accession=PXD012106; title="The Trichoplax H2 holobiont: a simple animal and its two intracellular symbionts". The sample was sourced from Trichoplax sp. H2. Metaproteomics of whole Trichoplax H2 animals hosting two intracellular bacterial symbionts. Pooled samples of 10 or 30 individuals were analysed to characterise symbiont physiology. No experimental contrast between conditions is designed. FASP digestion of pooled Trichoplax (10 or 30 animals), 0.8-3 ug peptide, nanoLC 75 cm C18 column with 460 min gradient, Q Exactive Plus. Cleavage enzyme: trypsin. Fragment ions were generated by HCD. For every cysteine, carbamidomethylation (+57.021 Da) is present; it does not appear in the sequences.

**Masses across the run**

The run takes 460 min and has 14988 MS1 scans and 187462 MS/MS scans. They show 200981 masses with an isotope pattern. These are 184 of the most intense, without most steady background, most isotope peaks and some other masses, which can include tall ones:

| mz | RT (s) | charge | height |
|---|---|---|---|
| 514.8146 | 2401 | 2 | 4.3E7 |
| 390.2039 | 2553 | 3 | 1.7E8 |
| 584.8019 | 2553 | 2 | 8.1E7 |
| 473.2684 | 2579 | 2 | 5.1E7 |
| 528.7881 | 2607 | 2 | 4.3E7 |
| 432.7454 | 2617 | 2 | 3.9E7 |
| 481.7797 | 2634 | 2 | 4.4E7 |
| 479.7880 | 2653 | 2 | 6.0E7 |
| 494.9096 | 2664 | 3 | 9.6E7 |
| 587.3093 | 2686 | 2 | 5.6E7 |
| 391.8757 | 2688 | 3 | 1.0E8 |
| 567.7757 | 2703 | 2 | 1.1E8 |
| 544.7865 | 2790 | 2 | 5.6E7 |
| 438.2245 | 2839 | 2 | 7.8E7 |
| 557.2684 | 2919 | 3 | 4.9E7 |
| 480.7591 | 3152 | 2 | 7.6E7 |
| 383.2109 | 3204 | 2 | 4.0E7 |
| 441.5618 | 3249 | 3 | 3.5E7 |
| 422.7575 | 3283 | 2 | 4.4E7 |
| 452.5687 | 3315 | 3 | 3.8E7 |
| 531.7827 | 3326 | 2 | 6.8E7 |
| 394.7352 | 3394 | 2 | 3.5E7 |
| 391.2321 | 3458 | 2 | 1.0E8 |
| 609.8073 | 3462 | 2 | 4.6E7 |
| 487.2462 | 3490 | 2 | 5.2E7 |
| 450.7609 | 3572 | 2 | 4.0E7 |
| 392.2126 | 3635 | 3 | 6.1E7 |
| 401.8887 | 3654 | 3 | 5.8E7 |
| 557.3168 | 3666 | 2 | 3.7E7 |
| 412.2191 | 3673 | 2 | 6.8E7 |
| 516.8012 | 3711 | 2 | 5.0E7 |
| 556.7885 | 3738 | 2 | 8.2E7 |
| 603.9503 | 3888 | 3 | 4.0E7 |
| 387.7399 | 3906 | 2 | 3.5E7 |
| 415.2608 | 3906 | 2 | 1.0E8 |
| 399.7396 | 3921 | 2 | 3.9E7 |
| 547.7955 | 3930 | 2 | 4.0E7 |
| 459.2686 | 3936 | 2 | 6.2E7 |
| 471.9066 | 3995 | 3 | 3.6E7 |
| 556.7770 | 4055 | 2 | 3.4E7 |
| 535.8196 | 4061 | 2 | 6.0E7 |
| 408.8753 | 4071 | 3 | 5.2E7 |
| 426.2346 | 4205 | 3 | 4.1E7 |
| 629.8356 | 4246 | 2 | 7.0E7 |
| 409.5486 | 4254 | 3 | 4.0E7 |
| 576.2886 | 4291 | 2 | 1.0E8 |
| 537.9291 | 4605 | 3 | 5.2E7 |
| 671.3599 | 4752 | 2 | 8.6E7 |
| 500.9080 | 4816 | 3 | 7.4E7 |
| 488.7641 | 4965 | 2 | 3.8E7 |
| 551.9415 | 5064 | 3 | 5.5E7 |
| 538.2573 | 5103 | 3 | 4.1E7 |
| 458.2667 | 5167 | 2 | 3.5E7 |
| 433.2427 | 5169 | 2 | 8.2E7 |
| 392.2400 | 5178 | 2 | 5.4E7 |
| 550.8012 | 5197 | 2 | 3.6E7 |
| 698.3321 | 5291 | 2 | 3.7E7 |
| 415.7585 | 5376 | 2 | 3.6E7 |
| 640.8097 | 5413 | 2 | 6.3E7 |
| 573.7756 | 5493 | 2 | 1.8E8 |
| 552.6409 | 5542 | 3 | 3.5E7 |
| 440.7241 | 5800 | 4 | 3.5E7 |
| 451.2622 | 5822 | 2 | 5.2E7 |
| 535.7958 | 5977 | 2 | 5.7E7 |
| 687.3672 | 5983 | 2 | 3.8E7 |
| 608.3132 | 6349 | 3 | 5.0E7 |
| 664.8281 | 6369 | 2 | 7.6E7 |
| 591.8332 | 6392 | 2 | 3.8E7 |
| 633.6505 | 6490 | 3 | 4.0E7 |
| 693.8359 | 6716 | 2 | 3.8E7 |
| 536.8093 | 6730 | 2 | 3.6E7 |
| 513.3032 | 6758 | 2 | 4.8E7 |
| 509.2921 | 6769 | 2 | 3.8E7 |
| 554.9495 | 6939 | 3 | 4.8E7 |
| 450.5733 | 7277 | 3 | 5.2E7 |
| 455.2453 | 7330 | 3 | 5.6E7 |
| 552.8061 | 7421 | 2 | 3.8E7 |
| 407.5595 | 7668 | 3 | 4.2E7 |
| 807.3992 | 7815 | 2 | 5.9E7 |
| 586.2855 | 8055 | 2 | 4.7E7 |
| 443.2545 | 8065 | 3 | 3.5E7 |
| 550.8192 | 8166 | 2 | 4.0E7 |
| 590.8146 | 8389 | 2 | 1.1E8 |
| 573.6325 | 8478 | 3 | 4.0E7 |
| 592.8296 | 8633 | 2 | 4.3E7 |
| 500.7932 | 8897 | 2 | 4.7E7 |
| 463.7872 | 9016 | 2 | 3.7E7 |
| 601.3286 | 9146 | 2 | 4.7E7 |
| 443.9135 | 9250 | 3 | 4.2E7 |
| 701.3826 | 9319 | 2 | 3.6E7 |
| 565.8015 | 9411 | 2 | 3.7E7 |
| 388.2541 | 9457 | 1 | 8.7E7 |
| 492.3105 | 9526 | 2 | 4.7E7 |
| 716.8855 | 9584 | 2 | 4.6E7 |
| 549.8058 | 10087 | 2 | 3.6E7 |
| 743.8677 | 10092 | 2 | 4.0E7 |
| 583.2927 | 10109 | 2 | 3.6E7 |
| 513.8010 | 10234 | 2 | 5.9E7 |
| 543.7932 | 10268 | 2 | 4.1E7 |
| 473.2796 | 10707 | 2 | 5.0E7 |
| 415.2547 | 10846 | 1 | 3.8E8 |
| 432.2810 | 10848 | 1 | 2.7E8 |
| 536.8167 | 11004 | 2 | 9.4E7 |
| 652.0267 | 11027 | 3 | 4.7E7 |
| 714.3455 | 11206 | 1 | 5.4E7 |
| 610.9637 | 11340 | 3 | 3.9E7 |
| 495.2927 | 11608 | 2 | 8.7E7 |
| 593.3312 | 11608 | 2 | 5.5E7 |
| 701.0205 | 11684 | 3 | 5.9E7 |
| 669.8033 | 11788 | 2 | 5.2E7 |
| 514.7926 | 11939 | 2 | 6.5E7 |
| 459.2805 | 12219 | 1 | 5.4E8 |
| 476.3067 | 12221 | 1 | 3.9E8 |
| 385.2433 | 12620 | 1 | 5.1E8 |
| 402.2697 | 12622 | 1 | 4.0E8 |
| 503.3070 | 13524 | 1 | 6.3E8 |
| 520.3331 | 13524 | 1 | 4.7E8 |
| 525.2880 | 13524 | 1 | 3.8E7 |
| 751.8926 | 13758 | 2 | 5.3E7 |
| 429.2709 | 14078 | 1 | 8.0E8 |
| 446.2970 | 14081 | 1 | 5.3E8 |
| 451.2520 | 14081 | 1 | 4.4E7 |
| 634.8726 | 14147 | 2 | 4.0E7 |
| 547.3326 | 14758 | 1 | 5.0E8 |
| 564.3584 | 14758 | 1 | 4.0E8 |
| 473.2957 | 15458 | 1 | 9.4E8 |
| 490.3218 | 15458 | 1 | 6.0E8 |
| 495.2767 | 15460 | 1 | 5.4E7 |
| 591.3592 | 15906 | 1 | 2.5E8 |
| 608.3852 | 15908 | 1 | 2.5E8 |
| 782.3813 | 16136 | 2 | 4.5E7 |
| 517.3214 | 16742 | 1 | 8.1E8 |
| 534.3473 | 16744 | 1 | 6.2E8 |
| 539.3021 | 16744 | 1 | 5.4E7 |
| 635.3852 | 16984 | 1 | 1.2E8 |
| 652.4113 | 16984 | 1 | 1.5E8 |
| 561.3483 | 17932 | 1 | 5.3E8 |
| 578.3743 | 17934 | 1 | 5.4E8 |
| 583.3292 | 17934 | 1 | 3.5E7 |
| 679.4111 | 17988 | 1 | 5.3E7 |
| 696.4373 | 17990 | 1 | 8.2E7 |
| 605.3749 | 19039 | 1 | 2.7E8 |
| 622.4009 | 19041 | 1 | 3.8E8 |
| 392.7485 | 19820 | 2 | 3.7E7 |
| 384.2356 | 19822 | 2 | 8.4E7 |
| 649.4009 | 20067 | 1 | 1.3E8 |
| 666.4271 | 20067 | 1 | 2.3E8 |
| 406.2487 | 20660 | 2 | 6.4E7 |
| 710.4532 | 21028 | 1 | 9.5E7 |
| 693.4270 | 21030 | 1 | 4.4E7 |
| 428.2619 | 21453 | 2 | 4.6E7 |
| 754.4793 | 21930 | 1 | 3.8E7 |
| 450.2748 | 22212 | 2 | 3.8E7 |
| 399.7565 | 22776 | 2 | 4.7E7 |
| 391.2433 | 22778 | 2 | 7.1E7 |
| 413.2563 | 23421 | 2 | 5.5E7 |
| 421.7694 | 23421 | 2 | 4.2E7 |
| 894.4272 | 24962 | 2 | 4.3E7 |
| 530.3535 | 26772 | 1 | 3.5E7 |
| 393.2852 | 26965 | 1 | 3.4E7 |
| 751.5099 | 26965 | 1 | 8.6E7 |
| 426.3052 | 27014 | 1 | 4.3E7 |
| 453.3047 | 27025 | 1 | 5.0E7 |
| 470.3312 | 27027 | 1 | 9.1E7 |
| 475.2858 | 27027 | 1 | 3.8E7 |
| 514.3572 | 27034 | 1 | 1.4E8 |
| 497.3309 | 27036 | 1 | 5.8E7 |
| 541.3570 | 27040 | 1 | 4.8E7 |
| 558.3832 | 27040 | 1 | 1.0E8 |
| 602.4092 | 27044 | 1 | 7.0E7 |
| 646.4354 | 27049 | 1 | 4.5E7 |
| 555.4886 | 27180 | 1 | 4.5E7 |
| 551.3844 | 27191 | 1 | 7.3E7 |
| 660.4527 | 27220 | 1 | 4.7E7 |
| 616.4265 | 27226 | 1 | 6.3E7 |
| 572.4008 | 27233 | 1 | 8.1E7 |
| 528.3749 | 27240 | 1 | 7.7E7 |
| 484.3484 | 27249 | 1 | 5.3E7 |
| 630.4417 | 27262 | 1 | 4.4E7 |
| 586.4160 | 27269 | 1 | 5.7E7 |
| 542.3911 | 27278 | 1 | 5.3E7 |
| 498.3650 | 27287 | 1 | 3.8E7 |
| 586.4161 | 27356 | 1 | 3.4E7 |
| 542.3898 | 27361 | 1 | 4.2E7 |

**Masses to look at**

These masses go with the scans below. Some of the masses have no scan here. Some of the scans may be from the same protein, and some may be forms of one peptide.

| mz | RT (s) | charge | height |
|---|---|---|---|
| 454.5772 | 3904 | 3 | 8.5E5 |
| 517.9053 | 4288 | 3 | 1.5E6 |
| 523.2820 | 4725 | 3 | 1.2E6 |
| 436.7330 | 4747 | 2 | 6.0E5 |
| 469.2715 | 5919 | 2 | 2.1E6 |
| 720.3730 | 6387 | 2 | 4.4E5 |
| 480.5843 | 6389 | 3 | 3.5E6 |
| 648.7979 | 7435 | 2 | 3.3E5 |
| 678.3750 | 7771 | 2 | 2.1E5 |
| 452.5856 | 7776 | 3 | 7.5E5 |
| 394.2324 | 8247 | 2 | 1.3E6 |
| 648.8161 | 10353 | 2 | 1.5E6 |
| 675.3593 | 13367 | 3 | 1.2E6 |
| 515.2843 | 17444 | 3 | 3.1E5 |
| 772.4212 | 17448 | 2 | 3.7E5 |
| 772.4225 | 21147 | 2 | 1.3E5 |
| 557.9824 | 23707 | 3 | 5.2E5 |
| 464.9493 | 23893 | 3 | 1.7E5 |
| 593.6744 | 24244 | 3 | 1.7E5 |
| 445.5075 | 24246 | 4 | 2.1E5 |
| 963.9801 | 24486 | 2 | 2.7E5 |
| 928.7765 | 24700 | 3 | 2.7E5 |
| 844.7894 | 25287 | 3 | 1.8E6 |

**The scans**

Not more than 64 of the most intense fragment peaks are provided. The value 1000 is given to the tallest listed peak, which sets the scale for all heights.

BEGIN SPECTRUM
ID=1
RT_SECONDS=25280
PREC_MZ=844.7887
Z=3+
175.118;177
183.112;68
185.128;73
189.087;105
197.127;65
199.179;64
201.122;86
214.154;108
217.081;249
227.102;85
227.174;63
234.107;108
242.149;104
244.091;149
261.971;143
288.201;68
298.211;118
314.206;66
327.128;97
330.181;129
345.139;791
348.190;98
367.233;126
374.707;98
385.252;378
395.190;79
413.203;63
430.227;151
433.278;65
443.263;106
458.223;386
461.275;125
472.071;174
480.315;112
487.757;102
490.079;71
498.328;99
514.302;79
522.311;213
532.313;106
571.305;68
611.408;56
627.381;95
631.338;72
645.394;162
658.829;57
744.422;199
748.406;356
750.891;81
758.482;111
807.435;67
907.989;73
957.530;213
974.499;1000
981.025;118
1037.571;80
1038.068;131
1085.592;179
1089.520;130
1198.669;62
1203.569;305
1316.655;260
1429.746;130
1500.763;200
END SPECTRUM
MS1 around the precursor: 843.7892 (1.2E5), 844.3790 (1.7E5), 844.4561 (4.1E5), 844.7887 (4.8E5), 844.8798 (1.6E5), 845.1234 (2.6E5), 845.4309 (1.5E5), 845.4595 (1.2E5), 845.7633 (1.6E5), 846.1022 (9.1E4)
Call: TDQIIFSLIALINDPEPEHPLR picked at isotope +1 - 99%
Peak assignments: 974.499 is y8; 345.139 is b3; 458.223 is b4; 385.252 is y3; 748.406 is y6; 1203.569 is y10; 1316.655 is y11; 217.081 is b2; 522.311 is y4; 1500.763 is y13; 1085.592 is b10-NH3; 175.118 is y1; 430.227 is y7-H2O^2; 244.091 is int. DQ; 1038.068 is y18^2 M+1; 1089.520 is y9; 1429.746 is y12; 330.181 is int. IFS-H2O; 461.275 is int. IIFS; 298.211 is int. LIA; 981.025 is y17^2; 214.154 is int. QI-CO; 189.087 is a2; 242.149 is int. QI; 487.757 is y8^2; 374.707 is y6^2; 348.190 is int. IFS; 327.128 is b3-H2O; 201.122 is int. SL; 227.102 is int. PE; 750.891 is y13^2; 1037.571 is y18^2; 185.128 is int. IA; 288.201 is y2; 183.112 is int. SL-H2O; 571.305 is b5; 807.435 is y14^2; 314.206 is int. SLI; 199.179 is int. II-CO; 227.174 is int. II; 1198.669 is b11-NH3; 658.829 is y11^2

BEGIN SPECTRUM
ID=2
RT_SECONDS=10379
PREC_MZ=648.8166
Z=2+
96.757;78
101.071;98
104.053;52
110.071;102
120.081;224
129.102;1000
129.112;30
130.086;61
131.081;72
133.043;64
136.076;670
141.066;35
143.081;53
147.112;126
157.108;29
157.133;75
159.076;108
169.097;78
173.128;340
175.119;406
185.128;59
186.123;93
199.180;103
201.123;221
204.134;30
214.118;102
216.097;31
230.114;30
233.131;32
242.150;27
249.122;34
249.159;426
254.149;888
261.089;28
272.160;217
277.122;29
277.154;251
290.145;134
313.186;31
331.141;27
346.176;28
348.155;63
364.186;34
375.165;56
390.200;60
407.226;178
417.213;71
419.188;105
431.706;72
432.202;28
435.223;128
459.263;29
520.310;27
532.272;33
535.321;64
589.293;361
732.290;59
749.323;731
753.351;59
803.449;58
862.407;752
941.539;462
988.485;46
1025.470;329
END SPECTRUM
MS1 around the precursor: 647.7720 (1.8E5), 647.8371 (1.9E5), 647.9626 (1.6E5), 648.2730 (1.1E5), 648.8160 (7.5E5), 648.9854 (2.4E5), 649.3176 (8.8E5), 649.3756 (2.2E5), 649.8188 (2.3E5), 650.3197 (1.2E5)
Call: ASLYICGIEDR - 99%
Peak assignments: 254.149 is b3-H2O; 862.407 is y7; 749.323 is y6; 136.076 is Imm-Y; 249.159 is int. LY-CO; 175.119 is y1; 589.293 is y5; 173.128 is int. SL-CO; 1025.470 is y8; 277.154 is int. LY; 201.123 is int. SL; 272.160 is b3; 407.226 is a4; 290.145 is y2; 435.223 is b4; 159.076 is b2; 419.188 is y3; 431.706 is y7^2; 131.081 is a2; 417.213 is b4-H2O; 133.043 is Imm-C(cam); 732.290 is y6-NH3; 375.165 is y6^2; 141.066 is b2-H2O; 364.186 is int. SLY; 532.272 is y4; 129.112 is Imm-R; 157.108 is y1-H2O; 346.176 is int. SLY-H2O; 331.141 is int. ICG

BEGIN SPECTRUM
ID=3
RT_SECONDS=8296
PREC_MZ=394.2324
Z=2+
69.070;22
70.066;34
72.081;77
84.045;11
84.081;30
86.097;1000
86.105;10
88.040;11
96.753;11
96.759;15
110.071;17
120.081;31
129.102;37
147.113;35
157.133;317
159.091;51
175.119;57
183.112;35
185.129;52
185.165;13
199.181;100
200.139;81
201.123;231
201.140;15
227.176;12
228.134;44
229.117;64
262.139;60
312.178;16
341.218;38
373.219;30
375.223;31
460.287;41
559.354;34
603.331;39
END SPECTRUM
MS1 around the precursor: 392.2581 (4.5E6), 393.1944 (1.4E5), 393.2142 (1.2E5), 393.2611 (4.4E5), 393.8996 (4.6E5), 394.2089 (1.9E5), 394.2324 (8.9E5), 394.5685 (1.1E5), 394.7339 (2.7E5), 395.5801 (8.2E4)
Call: ALDLLDK - 25% or AIDLIDK - 25%
Leucine and isoleucine cannot be told apart here.
Peak assignments, assuming the first: 86.097 is Imm-L/I; 157.133 is a2; 201.123 is int. LD-CO; 199.181 is int. LL-CO; 229.117 is int. LD; 262.139 is y2; 185.129 is b2; 603.331 is y5; 129.102 is y1-H2O; 147.113 is y1; 375.223 is y3; 84.081 is Imm-K-NH3; 227.176 is int. LL; 88.040 is Imm-D

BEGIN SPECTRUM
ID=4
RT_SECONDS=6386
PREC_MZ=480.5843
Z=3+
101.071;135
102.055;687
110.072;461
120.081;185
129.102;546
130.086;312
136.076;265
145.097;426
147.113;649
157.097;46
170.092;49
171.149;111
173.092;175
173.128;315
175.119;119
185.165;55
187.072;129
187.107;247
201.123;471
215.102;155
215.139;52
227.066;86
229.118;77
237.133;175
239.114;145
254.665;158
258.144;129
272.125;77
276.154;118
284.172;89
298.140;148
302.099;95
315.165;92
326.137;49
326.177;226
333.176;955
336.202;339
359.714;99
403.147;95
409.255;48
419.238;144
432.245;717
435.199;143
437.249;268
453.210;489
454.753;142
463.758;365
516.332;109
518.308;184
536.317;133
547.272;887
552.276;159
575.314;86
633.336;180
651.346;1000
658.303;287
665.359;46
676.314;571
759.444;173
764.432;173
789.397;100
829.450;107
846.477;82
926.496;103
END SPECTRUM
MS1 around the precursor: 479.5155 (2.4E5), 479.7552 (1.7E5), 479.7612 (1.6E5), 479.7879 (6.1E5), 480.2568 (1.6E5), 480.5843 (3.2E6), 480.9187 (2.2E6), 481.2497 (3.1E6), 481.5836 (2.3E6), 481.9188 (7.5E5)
Call: VVHTVDIEDVGEK - 99%
Peak assignments: 651.346 is b6; 333.176 is y3; 547.272 is y5; 432.245 is y4; 102.055 is Imm-E; 147.113 is y1; 676.314 is y6; 129.102 is y1-H2O; 453.210 is int. HTVD; 201.123 is int. TV; 110.072 is Imm-H; 336.202 is b3; 173.128 is int. TV-CO; 130.086 is y1-NH3; 658.303 is y6-H2O; 437.249 is b4; 187.107 is int. VD-CO; 326.177 is b6^2; 518.308 is b5-H2O; 633.336 is b6-H2O; 237.133 is int. VH; 764.432 is b7; 215.102 is int. VD; 239.114 is int. HT; 419.238 is b4-H2O; 536.317 is b5; 258.144 is y2-H2O; 187.072 is int. GE; 276.154 is y2; 171.149 is a2; 789.397 is y7; 315.165 is y3-H2O; 229.118 is int. DI; 272.125 is int. DVG; 409.255 is a4; 157.097 is int. VG

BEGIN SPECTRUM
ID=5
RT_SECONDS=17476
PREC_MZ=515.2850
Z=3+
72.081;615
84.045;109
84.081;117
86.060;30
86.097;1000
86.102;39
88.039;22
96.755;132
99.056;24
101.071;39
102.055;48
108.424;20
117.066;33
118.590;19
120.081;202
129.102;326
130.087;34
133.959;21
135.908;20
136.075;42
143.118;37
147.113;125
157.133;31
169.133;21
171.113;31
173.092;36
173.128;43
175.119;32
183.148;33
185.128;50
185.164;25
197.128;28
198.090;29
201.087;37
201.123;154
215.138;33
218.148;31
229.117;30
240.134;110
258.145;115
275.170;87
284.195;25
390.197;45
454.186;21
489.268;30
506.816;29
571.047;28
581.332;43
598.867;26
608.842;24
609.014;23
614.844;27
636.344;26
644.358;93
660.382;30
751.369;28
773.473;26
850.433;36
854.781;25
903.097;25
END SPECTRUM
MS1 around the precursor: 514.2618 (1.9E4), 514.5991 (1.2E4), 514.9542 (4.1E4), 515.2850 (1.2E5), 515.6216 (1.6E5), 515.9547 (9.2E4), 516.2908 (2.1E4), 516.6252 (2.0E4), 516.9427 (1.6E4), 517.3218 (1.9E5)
Call: VALAEPLVDFVDQK - 99%
Peak assignments: 86.097 is Imm-L/I; 72.081 is Imm-V; 129.102 is y1-H2O; 120.081 is Imm-F; 147.113 is y1; 84.081 is Imm-K-NH3; 258.145 is y2-NH3; 84.045 is Imm-E-H2O; 275.170 is y2; 185.128 is int. AL; 102.055 is Imm-E; 390.197 is y3; 581.332 is b6; 101.071 is Imm-Q; 143.118 is a2; 201.087 is int. AE; 173.092 is int. AE-CO; 850.433 is y7; 130.087 is y1-NH3; 171.113 is b2; 157.133 is int. AL-CO; 489.268 is y4; 751.369 is y6; 636.344 is y5; 284.195 is b3; 88.039 is Imm-D

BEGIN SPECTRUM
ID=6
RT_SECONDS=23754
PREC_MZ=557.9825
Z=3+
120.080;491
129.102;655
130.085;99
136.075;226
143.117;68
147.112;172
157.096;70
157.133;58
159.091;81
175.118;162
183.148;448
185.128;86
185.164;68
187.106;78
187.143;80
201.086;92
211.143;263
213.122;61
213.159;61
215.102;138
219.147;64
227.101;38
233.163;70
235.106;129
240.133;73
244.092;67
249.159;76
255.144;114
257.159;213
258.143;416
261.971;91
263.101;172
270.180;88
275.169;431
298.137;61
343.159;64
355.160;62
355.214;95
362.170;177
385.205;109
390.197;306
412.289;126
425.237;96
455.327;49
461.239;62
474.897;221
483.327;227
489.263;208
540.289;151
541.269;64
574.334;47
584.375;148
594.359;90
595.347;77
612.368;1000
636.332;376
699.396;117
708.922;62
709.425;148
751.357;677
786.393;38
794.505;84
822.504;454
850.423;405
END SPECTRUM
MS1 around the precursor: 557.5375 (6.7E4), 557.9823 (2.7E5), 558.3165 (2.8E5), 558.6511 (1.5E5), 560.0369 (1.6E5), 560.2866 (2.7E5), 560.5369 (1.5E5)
Relative to scan 5, the neutral mass is about 128.09 Da heavier. Shared peaks include scan 5's y1, y2, y3, y4, y5, y6 and y7. Moved by the same mass: scan 5's b3 to 412.289 (b4 here), b6 to 709.425 (b7 here).
Call: KVALAEPLVDFVDQK - 99%
Peak assignments: 612.368 is b6; 751.357 is y6; 129.102 is y1-H2O; 120.080 is Imm-F; 822.504 is b8; 275.169 is y2; 258.143 is y2-NH3; 850.423 is y7; 636.332 is y5; 390.197 is y3; 211.143 is b2-NH3; 483.327 is b5; 257.159 is y2-H2O; 489.263 is y4; 362.170 is int. VDF; 147.112 is y1; 263.101 is int. DF; 584.375 is a6; 709.425 is b7; 215.102 is int. VD; 235.106 is int. DF-CO; 412.289 is b4; 385.205 is int. ALAE; 130.085 is y1-NH3; 425.237 is int. PLVD; 355.214 is b7^2; 201.086 is int. AE; 594.359 is b6-H2O; 185.128 is int. AL; 794.505 is a8; 187.106 is int. VD-CO; 595.347 is b6-NH3; 233.163 is b5-H2O^2; 185.164 is int. LV-CO; 244.092 is int. DQ; 343.159 is int. VDQ; 461.239 is int. VDFV; 213.159 is int. LV; 298.137 is int. AEP; 157.133 is int. AL-CO; 227.101 is int. EP

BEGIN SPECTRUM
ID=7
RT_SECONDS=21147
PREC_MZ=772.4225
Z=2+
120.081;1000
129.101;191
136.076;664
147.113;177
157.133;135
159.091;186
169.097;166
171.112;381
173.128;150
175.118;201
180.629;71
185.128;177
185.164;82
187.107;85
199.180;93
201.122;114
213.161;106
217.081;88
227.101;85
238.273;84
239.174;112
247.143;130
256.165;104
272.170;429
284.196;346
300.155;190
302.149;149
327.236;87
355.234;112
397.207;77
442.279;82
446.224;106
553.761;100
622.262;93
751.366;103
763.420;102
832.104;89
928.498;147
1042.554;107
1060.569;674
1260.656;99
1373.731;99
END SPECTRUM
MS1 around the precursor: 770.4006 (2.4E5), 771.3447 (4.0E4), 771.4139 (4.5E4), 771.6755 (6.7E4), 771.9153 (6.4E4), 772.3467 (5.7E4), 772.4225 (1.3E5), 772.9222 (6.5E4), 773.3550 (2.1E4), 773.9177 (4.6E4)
Same neutral mass as scan 5, in a different charge state, but 61 min later. Shared peaks include scan 5's b2, b3, y1 and y6.
Call: VALAEPLVDFVDQK - 90%
Peak assignments: 120.081 is Imm-F; 1060.569 is y9; 171.112 is b2; 284.196 is b3; 129.101 is y1-H2O; 147.113 is y1; 185.128 is int. AL; 157.133 is int. AL-CO; 247.143 is int. FV; 355.234 is b4; 1042.554 is y9-H2O; 213.161 is int. LV; 256.165 is int. ALA; 751.366 is y6; 763.420 is precursor-H2O^2; 1260.656 is y11; 1373.731 is y12; 327.236 is a4; 227.101 is int. EP; 185.164 is int. LV-CO

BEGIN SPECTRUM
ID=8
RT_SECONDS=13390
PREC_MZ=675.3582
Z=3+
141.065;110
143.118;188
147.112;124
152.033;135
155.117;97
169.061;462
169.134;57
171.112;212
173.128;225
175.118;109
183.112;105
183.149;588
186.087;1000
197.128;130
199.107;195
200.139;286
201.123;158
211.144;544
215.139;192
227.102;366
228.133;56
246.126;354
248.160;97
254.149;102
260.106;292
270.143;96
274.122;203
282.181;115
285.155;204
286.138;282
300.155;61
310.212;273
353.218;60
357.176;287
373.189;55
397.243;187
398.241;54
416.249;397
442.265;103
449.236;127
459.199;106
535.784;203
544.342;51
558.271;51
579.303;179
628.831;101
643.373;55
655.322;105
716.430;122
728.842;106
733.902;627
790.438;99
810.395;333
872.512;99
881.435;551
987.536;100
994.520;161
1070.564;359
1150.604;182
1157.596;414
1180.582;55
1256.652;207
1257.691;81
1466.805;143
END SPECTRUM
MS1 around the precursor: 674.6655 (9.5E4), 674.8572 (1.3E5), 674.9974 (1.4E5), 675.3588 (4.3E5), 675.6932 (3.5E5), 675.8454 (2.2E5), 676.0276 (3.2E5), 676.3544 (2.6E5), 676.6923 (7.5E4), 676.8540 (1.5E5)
Call: GQVCLPIVSPENWKPATK - 99%
Peak assignments: 186.087 is b2; 733.902 is y13^2; 169.061 is b2-NH3; 1157.596 is y10; 416.249 is y4; 1070.564 is y9; 310.212 is int. PIV; 1256.652 is y11; 285.155 is b3; 535.784 is y9^2; 397.243 is int. PIVS; 579.303 is y10^2; 1466.805 is y13; 147.112 is y1; 655.322 is b6; 628.831 is y11^2; 790.438 is y14^2; 248.160 is y2; 270.143 is int. PAT; 1180.582 is b11; 373.189 is int. VCL; 398.241 is y4-H2O; 558.271 is b5; 544.342 is y5

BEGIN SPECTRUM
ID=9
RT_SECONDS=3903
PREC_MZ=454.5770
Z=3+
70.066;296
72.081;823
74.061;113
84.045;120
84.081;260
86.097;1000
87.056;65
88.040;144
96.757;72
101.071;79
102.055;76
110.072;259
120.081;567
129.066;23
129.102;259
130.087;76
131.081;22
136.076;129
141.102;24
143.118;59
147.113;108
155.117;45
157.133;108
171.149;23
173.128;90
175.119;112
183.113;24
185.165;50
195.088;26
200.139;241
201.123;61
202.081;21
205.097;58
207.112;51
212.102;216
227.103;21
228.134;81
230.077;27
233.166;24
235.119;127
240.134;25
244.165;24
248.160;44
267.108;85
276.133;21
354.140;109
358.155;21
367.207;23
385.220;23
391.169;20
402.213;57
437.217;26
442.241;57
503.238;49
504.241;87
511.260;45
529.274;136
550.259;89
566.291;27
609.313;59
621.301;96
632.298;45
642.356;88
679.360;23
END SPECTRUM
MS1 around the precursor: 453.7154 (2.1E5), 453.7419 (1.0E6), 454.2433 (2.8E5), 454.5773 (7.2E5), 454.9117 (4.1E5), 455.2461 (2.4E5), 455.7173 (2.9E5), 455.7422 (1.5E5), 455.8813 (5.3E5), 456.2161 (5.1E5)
Call: HESPVAVLSGHTK - 99%
Peak assignments: 86.097 is Imm-L/I; 72.081 is Imm-V; 70.066 is Imm-P; 84.081 is Imm-K-NH3; 110.072 is Imm-H; 129.102 is y1-H2O; 529.274 is y5; 84.045 is Imm-E-H2O; 74.061 is y1^2; 354.140 is b3; 147.113 is y1; 621.301 is b6; 173.128 is int. LS-CO; 550.259 is b5; 642.356 is y6; 267.108 is b2; 130.087 is y1-NH3; 102.055 is Imm-E; 201.123 is int. LS; 442.241 is y4; 511.260 is y5-H2O; 248.160 is y2; 195.088 is int. GH; 183.113 is int. LS-H2O; 367.207 is y3-H2O; 385.220 is y3

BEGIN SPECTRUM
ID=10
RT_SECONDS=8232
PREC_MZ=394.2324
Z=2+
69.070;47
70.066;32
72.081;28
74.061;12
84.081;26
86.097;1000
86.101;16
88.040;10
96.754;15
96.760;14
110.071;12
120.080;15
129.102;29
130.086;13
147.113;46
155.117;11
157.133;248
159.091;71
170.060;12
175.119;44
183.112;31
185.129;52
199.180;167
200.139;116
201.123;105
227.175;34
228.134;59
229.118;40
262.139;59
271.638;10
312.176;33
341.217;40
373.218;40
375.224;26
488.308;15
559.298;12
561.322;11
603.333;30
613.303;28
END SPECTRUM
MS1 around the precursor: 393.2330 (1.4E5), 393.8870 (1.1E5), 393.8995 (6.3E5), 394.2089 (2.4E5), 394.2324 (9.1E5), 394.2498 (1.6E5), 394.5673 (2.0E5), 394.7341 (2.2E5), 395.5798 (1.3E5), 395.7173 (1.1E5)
Call: ALDLLDK - 45% or AIDLIDK - 45%
Leucine and isoleucine cannot be told apart here.
Peak assignments, assuming the first: 86.097 is Imm-L/I; 157.133 is a2; 199.180 is int. LL-CO; 201.123 is int. LD-CO; 262.139 is y2; 185.129 is b2; 147.113 is y1; 229.118 is int. LD; 227.175 is int. LL; 603.333 is y5; 129.102 is y1-H2O; 375.224 is y3; 84.081 is Imm-K-NH3; 488.308 is y4; 130.086 is y1-NH3; 88.040 is Imm-D

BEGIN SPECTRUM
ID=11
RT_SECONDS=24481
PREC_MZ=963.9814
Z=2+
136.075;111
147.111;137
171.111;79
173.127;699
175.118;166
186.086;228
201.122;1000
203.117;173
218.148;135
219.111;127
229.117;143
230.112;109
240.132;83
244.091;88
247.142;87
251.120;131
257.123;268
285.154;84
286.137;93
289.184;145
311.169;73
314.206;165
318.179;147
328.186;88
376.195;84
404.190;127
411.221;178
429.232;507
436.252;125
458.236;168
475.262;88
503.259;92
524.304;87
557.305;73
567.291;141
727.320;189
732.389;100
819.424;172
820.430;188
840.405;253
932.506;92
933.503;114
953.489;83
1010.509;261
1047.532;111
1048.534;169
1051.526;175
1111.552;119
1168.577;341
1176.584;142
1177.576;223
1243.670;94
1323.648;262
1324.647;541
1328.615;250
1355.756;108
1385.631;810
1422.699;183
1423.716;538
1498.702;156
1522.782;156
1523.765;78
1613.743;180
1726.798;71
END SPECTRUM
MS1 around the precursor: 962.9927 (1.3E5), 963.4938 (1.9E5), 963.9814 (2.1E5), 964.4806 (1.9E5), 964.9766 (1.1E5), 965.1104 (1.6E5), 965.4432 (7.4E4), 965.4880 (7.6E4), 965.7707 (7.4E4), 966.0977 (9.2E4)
Call: TVLDIGCGTGILCMFAAK - 99%
Peak assignments: 201.122 is b2; 1385.631 is y13; 173.127 is a2; 429.232 is b4; 1168.577 is y11; 1010.509 is y9; 840.405 is y7; 1328.615 is y12; 727.320 is y6; 1613.743 is y15; 411.221 is b4-H2O; 314.206 is b3; 1498.702 is y14; 289.184 is y3; 229.117 is int. LD; 567.291 is y5; 147.111 is y1; 218.148 is y2; 219.111 is int. FA; 436.252 is y4; 1111.552 is y10; 286.137 is int. DIG; 328.186 is int. VLD; 524.304 is b5-H2O; 953.489 is y8; 171.111 is int. IG; 1726.798 is y16

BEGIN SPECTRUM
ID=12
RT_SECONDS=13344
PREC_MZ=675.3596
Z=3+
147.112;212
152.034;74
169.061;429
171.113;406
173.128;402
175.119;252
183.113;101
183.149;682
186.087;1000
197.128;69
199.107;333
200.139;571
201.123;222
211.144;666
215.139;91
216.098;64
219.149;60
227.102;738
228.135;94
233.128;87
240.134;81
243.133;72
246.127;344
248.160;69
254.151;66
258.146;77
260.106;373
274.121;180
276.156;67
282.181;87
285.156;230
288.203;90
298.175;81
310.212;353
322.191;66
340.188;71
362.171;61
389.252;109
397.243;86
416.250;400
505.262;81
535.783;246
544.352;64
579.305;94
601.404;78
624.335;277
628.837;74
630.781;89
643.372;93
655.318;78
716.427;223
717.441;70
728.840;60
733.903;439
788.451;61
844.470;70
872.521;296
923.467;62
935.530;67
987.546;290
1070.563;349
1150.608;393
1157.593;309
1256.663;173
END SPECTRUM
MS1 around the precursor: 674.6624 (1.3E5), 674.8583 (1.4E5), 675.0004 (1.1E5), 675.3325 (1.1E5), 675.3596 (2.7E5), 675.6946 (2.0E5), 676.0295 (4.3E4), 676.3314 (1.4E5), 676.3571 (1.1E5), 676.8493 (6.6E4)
Same precursor as scan 8. Recurring here: scan 8's y5, y9, y9^2, y10, y10^2, y11, y11^2 and y13^2.
Call: GQVCLPIVSPENWKPATK - 99%
Peak assignments: 186.087 is b2; 733.903 is y13^2; 169.061 is b2-NH3; 416.250 is y4; 310.212 is int. PIV; 1070.563 is y9; 1157.593 is y10; 535.783 is y9^2; 285.156 is b3; 147.112 is y1; 1256.663 is y11; 579.305 is y10^2; 397.243 is int. PIVS; 655.318 is b6; 628.837 is y11^2; 844.470 is y7; 248.160 is y2; 544.352 is y5

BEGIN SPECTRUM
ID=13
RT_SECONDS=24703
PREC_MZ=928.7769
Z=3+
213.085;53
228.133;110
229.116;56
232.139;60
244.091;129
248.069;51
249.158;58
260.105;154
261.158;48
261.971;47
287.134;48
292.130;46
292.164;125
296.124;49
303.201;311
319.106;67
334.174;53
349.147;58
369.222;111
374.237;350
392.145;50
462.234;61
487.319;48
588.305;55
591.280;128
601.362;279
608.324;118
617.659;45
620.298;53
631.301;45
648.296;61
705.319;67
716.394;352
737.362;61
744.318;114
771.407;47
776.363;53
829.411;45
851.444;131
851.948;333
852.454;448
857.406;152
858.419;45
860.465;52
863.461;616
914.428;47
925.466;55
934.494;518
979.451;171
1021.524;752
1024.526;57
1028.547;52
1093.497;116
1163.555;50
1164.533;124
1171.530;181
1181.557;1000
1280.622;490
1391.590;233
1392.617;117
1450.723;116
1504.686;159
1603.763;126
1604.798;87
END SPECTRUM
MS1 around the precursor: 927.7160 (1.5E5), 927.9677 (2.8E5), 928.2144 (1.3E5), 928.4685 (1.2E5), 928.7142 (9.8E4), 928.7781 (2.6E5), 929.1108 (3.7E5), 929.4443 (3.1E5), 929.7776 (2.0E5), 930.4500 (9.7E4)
Call: YKDSSYIGEGAYGIVCSAFDNLAGVK - 99%
Peak assignments: 1181.557 is y11; 1021.524 is y10; 863.461 is y8; 934.494 is y9; 1280.622 is y12; 716.394 is y7; 374.237 is y4; 303.201 is y3; 601.362 is y6; 1391.590 is b13; 1171.530 is b11; 1504.686 is b14; 260.105 is int. VC; 857.406 is b7; 244.091 is int. GEG; 591.280 is y11^2; 1603.763 is b15; 292.164 is b2; 1164.533 is y11-NH3; 1450.723 is y14; 744.318 is b6; 228.133 is int. NL; 319.106 is int. CSA; 349.147 is int. GAYG; 334.174 is int. YIG; 248.069 is int. CS; 1163.555 is y11-H2O; 487.319 is y5; 914.428 is b8; 292.130 is int. GAY

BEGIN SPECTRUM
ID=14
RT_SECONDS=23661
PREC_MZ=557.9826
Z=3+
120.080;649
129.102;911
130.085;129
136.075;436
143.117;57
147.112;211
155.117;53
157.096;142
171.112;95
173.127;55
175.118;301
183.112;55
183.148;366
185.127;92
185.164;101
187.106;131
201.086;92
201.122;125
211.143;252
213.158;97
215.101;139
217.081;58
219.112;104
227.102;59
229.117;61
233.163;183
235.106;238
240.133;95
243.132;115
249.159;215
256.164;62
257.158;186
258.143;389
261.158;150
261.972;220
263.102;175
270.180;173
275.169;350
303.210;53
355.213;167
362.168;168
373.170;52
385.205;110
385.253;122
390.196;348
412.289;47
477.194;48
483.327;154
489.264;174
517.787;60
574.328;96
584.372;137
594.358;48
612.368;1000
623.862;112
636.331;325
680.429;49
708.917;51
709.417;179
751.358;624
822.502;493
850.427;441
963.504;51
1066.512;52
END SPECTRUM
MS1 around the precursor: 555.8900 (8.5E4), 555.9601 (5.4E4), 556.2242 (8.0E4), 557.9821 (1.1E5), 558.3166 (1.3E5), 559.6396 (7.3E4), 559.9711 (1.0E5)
The same precursor as scan 6, but 2 min earlier. Recurring here: that scan's b8, y1, y2, y3, y4, y5, y6 and y7.
Call: KVALAEPLVDFVDQK - 99%
Peak assignments: 612.368 is b6; 129.102 is y1-H2O; 120.080 is Imm-F; 751.358 is y6; 822.502 is b8; 850.427 is y7; 258.143 is y2-NH3; 275.169 is y2; 390.196 is y3; 636.331 is y5; 211.143 is b2-NH3; 235.106 is int. DF-CO; 147.112 is y1; 257.158 is y2-H2O; 233.163 is b5-H2O^2; 709.417 is b7; 263.102 is int. DF; 489.264 is y4; 362.168 is int. VDF; 355.213 is b7^2; 483.327 is b5; 215.101 is int. VD; 584.372 is a6; 187.106 is int. VD-CO; 130.085 is y1-NH3; 385.205 is int. ALAE; 185.164 is int. LV-CO; 213.158 is int. LV; 171.112 is int. VA; 185.127 is int. AL; 201.086 is int. AE; 256.164 is int. ALA; 227.102 is int. EP; 143.117 is int. VA-CO; 373.170 is y3-NH3; 963.504 is y8; 477.194 is int. DFVD; 594.358 is b6-H2O; 412.289 is b4

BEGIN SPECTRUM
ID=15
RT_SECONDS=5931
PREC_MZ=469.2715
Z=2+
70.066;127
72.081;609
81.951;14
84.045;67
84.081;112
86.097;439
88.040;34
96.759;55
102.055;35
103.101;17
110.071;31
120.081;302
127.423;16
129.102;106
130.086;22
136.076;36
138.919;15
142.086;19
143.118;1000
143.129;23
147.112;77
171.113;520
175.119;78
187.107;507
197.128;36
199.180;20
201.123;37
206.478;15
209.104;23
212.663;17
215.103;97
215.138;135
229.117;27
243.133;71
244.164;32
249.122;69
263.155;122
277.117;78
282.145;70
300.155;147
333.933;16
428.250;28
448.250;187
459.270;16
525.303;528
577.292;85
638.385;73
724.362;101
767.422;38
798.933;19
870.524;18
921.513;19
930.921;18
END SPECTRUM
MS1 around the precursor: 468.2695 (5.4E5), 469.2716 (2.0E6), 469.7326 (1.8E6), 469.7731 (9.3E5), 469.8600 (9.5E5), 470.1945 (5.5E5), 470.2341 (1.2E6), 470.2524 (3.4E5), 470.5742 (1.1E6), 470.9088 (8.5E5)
Call: AVELPPSPK - 99%
Peak assignments: 143.118 is a2; 72.081 is Imm-V; 525.303 is y5; 171.113 is b2; 86.097 is Imm-L/I; 300.155 is b3; 215.138 is int. EL-CO; 70.066 is Imm-P; 263.155 is y5^2; 84.081 is Imm-K-NH3; 129.102 is y1-H2O; 147.112 is y1; 638.385 is y6; 243.133 is int. EL; 282.145 is b3-H2O; 84.045 is Imm-E-H2O; 767.422 is y7; 201.123 is int. VE-CO; 102.055 is Imm-E; 244.164 is y2; 428.250 is y4; 229.117 is int. VE; 130.086 is y1-NH3

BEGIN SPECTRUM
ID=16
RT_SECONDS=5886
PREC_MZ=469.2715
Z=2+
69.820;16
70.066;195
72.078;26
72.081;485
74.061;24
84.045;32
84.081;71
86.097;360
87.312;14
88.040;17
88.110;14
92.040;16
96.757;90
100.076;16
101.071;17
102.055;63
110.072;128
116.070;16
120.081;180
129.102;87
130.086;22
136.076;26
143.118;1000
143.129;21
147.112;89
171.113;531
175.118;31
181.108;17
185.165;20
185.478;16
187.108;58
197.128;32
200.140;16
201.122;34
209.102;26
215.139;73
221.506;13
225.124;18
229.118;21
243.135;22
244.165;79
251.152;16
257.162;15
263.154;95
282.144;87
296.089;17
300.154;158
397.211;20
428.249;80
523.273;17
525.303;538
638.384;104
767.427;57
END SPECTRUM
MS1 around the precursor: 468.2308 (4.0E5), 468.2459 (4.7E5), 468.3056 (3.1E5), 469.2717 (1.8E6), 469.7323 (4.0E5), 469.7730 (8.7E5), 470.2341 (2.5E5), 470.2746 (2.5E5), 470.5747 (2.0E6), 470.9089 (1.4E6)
Same precursor as scan 15. The peaks in common include scan 15's b3, y1, y2, y4, y5, y5^2, y6 and y7.
Call: AVELPPSPK - 99%
Peak assignments: 143.118 is a2; 525.303 is y5; 171.113 is b2; 72.081 is Imm-V; 86.097 is Imm-L/I; 70.066 is Imm-P; 300.154 is b3; 638.384 is y6; 263.154 is y5^2; 147.112 is y1; 282.144 is b3-H2O; 129.102 is y1-H2O; 428.249 is y4; 244.165 is y2; 215.139 is int. EL-CO; 84.081 is Imm-K-NH3; 102.055 is Imm-E; 767.427 is y7; 201.122 is int. VE-CO; 84.045 is Imm-E-H2O; 130.086 is y1-NH3; 243.135 is int. EL; 229.118 is int. VE; 225.124 is int. EL-H2O

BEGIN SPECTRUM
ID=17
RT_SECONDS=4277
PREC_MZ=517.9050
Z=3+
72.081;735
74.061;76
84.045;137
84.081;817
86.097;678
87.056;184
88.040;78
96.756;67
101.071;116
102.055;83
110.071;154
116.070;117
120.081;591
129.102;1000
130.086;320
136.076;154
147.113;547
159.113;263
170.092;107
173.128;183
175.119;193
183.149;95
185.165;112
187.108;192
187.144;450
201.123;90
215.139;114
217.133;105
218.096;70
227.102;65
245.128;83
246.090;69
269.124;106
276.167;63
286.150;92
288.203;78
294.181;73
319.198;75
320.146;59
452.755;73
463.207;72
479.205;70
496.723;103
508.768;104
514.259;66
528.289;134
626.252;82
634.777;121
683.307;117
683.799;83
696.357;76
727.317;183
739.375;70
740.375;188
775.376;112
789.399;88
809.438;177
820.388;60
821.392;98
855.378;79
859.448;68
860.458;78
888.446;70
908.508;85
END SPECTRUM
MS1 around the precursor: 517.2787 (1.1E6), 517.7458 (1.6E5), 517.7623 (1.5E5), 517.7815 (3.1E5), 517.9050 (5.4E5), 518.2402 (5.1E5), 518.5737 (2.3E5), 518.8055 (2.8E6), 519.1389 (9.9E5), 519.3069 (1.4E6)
Call: VSPFEHQTYCQR - 99%
Peak assignments: 72.081 is Imm-V; 120.081 is Imm-F; 159.113 is a2; 175.119 is y1; 187.108 is b2; 727.317 is y5; 110.071 is Imm-H; 136.076 is Imm-Y; 84.045 is Imm-E-H2O; 634.777 is y9^2; 683.307 is y10^2; 101.071 is Imm-Q; 496.723 is y7^2; 286.150 is y2-NH3; 102.055 is Imm-E; 855.378 is y6; 74.061 is Imm-T; 463.207 is y3
Another precursor seems to contribute: KVIDYVTAK (2+, m/z 518.81): 147.113 is y1; 319.198 is y3; 696.357 is y6; 809.438 is y7; 908.508 is y8

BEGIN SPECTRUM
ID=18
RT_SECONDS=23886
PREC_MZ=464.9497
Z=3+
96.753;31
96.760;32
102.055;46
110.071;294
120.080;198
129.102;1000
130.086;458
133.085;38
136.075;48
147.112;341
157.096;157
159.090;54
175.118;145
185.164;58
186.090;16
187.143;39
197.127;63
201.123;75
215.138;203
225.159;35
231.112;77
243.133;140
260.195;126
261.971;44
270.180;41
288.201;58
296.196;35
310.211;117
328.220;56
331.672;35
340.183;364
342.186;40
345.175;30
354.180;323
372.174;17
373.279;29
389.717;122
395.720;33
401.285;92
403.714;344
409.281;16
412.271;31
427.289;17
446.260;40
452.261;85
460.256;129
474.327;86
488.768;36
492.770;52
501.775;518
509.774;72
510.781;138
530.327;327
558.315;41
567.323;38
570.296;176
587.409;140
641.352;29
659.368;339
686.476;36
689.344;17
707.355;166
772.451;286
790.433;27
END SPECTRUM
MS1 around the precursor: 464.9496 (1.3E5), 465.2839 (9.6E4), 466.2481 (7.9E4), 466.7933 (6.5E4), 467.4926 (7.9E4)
Call: ANRLDHVITLIK - 99%
Peak assignments: 129.102 is y1-H2O; 501.775 is b9-H2O^2; 130.086 is y1-NH3; 403.714 is b7^2; 147.112 is y1; 354.180 is b6^2; 110.071 is Imm-H; 215.138 is int. IT; 570.296 is b5; 707.355 is b6; 587.409 is y5; 510.781 is b9^2; 460.256 is b8^2; 260.195 is y2; 310.211 is int. ITL-H2O; 474.327 is y4; 197.127 is int. IT-H2O; 328.220 is int. ITL; 558.315 is b10-H2O^2; 342.186 is b3; 187.143 is y3^2; 567.323 is b10^2; 686.476 is y6; 412.271 is y7^2; 345.175 is b6-H2O^2; 373.279 is y3; 427.289 is int. VITL; 689.344 is b6-H2O

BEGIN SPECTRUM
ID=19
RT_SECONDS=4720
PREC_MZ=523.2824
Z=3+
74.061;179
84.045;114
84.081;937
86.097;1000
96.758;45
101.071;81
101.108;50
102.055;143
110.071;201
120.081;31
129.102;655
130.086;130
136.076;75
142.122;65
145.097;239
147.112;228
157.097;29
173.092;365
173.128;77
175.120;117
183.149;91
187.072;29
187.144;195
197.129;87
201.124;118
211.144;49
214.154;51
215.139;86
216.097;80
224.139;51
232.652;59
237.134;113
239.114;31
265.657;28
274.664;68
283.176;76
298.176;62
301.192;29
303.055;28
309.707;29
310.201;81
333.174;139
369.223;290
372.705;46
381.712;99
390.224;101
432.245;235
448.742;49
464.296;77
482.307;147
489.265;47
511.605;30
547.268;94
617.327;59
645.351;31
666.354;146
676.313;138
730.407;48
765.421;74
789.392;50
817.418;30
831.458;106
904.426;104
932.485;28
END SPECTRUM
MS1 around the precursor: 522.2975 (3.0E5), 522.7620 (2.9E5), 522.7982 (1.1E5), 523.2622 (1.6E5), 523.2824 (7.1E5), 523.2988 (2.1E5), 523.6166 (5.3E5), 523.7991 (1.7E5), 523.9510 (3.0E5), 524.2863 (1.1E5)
Against scan 4, this peptide measures about 128.09 Da heavier. Recurring here: scan 4's y1, y3, y4, y5, y6 and y7. Moved by the same mass, divided by the ion's charge: scan 4's b3 to 464.296 (b4 here), b6^2 to 390.224 (b7^2 here).
Call: KVVHTVDIEDVGEK - 99%
Peak assignments: 86.097 is Imm-L/I; 84.081 is Imm-K-NH3; 129.102 is y1-H2O; 432.245 is y4; 147.112 is y1; 110.071 is Imm-H; 74.061 is y1^2; 102.055 is Imm-E; 333.174 is y3; 676.313 is y6; 130.086 is y1-NH3; 84.045 is Imm-E-H2O; 904.426 is y8; 390.224 is b7^2; 381.712 is b7-NH3^2; 547.268 is y5; 464.296 is b4; 283.176 is b5^2; 274.664 is b5-NH3^2; 232.652 is b4^2; 224.139 is b4-NH3^2; 789.392 is y7; 101.108 is a1; 211.144 is b2-NH3

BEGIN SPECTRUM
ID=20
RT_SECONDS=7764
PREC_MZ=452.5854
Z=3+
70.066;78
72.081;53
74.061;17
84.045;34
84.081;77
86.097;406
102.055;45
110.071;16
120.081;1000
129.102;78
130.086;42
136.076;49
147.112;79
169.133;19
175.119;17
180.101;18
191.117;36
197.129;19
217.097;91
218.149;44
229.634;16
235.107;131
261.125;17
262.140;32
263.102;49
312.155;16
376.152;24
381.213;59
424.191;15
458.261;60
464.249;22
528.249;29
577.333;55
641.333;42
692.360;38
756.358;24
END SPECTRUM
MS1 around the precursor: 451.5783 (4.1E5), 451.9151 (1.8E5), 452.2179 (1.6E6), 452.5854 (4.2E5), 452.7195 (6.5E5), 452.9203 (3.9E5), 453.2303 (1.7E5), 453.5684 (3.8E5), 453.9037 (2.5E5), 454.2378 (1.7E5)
Call: GKVEEIELPVDK - 90%
Peak assignments: 86.097 is Imm-L/I; 147.112 is y1; 70.066 is Imm-P; 129.102 is y1-H2O; 84.081 is Imm-K-NH3; 458.261 is y4; 72.081 is Imm-V; 102.055 is Imm-E; 130.086 is y1-NH3; 84.045 is Imm-E-H2O; 262.140 is y2; 74.061 is y1^2; 312.155 is int. PVD; 229.634 is y4^2

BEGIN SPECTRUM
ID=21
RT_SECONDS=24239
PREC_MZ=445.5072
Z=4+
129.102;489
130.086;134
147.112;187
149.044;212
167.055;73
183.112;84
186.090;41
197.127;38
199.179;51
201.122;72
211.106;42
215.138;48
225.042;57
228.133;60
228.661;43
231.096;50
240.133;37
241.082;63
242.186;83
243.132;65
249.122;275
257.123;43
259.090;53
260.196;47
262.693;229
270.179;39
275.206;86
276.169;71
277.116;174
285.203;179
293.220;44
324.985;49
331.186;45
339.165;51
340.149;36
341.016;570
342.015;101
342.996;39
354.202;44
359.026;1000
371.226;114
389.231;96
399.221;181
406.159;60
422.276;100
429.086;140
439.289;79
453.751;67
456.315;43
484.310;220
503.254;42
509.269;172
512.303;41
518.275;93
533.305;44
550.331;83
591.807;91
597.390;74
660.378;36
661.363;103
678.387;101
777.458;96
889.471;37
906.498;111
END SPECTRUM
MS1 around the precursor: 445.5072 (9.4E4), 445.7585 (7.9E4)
Call: LKELIFEEVQQFKK - 99%
Peak assignments: 129.102 is y1-H2O; 484.310 is b4; 147.112 is y1; 509.269 is y8-H2O^2; 130.086 is y1-NH3; 371.226 is b3; 906.498 is y7; 661.363 is y5-NH3; 678.387 is y5; 422.276 is y3; 389.231 is y6^2; 777.458 is y6; 518.275 is y8^2; 591.807 is y9^2; 275.206 is y2; 242.186 is b2; 550.331 is y4; 597.390 is b5; 453.751 is y7^2; 406.159 is int. FEE; 331.186 is y5-NH3^2; 533.305 is y4-NH3; 354.202 is b3-NH3; 456.315 is a4; 503.254 is int. VQQF; 889.471 is y7-NH3

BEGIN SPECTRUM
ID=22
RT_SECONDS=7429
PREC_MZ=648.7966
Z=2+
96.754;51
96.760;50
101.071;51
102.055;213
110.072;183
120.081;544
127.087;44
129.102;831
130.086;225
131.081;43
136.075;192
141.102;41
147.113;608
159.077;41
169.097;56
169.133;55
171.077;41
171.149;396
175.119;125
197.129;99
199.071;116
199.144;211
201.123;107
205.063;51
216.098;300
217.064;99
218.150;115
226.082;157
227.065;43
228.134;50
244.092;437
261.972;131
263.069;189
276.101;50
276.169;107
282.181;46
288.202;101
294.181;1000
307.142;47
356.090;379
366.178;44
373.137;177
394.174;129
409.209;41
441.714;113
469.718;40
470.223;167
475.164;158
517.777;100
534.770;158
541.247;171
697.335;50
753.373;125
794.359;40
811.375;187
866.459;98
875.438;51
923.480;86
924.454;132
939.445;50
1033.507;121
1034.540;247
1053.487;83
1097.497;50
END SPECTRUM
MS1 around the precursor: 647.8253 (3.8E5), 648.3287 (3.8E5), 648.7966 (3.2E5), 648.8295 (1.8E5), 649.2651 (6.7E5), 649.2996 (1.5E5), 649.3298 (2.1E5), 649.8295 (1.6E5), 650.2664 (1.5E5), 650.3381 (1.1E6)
Call: NEEINGVFSCK - 99%
Peak assignments: 129.102 is y1-H2O; 147.113 is y1; 120.081 is Imm-F; 244.092 is b2; 216.098 is a2; 130.086 is y1-NH3; 102.055 is Imm-E; 811.375 is y7; 373.137 is b3; 541.247 is y4; 226.082 is b2-H2O; 924.454 is y8; 394.174 is y3; 1053.487 is y9; 697.335 is y6; 307.142 is y2; 227.065 is b2-NH3; 794.359 is y7-NH3

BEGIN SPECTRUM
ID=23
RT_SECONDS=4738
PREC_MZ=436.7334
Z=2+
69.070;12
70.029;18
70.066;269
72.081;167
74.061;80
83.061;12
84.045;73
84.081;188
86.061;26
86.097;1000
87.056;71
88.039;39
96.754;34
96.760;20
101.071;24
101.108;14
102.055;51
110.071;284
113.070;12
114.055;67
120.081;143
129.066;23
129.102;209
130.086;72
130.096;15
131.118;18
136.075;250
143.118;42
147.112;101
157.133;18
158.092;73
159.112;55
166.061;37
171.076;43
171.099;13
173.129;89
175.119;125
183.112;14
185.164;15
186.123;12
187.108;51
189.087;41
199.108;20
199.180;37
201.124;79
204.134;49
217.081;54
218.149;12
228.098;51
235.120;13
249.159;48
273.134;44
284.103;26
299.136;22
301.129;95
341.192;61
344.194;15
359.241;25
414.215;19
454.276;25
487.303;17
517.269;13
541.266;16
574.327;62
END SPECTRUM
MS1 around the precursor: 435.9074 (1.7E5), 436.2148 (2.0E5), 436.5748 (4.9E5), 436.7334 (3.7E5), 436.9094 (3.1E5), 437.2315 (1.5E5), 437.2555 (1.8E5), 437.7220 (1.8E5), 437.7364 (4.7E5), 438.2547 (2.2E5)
Call: [+42.0106]-ANASQAIR - 99%
Peak assignments: 86.097 is Imm-L/I; 175.119 is y1; 84.045 is Imm-Q-NH3; 158.092 is y1-NH3; 87.056 is Imm-N; 114.055 is b1; 574.327 is y5; 228.098 is b2; 86.061 is a1; 359.241 is y3; 101.071 is Imm-Q; 299.136 is b3; 487.303 is y4

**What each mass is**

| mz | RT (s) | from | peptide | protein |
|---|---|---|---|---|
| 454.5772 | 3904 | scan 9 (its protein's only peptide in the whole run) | HESPVAVLSGHTK | CTLH domain-containing protein (B3SCM9) (rests on one peptide) |
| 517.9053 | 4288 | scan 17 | VSPFEHQTYCQR | Mitogen-activated protein kinase (B3S523) |
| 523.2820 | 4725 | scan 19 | KVVHTVDIEDVGEK | TRIADDRAFT_21706 |
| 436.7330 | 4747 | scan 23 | [+42.0106]-ANASQAIR | Mitogen-activated protein kinase (B3S523) |
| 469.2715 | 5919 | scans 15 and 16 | AVELPPSPK | TRIADDRAFT_21706 |
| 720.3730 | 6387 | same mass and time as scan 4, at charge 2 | VVHTVDIEDVGEK | TRIADDRAFT_21706 |
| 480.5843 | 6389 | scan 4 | VVHTVDIEDVGEK | TRIADDRAFT_21706 |
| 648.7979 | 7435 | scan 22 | NEEINGVFSCK | type I protein arginine methyltransferase (B3RLW0) |
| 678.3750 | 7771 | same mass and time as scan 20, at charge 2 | GKVEEIELPVDK | type I protein arginine methyltransferase (B3RLW0) |
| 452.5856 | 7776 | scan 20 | GKVEEIELPVDK | type I protein arginine methyltransferase (B3RLW0) |
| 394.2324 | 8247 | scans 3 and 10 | ALDLLDK (I or L uncertain) | Mitogen-activated protein kinase (B3S523) |
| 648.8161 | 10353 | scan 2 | ASLYICGIEDR | type I protein arginine methyltransferase (B3RLW0) |
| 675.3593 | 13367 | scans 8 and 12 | GQVCLPIVSPENWKPATK | E2 ubiquitin-conjugating enzyme (B3RJL4) |
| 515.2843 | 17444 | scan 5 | VALAEPLVDFVDQK | type I protein arginine methyltransferase (B3RLW0) |
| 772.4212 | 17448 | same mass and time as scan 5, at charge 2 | VALAEPLVDFVDQK | type I protein arginine methyltransferase (B3RLW0) |
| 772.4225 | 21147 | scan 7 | VALAEPLVDFVDQK | type I protein arginine methyltransferase (B3RLW0) |
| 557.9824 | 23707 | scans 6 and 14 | KVALAEPLVDFVDQK | type I protein arginine methyltransferase (B3RLW0) |
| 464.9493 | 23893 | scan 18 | ANRLDHVITLIK | type I protein arginine methyltransferase (B3RLW0) |
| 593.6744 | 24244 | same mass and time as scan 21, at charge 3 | LKELIFEEVQQFKK | Mitogen-activated protein kinase (B3S523) |
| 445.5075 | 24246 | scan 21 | LKELIFEEVQQFKK | Mitogen-activated protein kinase (B3S523) |
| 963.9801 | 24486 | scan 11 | TVLDIGCGTGILCMFAAK | type I protein arginine methyltransferase (B3RLW0) |
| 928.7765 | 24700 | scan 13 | YKDSSYIGEGAYGIVCSAFDNLAGVK | Mitogen-activated protein kinase (B3S523) |
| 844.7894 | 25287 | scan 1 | TDQIIFSLIALINDPEPEHPLR picked at isotope +1 | E2 ubiquitin-conjugating enzyme (B3RJL4) |

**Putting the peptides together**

- Scans 1, 8 and 12: 2 peptides of E2 ubiquitin-conjugating enzyme (TRIADDRAFT_19187, B3RJL4, Trichoplax adhaerens). These scans cover residues 83-122 of its 154 residues.
- Scans 2, 5, 6, 7, 11, 14, 18, 20 and 22: 7 peptides of type I protein arginine methyltransferase (TRIADDRAFT_49708, B3RLW0, Trichoplax adhaerens). These scans cover residues 42-59, 83-106, 147-157, 180-194 and 279-289 of its 322 residues.
- Scans 4, 15, 16 and 19: 3 peptides of CDGSH iron-sulfur domain-containing protein 2 homolog (TRIADDRAFT_21706, B3RML8, Trichoplax adhaerens). These scans cover residues 62-70 and 87-100 of its 140 residues.
- Scans 10, 13, 17, 21 and 23: 5 peptides of Mitogen-activated protein kinase (TRIADDRAFT_50661, B3S523, Trichoplax adhaerens). These scans cover residues 2-9, 26-51, 57-68, 287-293 and 344-357 of its 365 residues. Scan 3 may belong here too.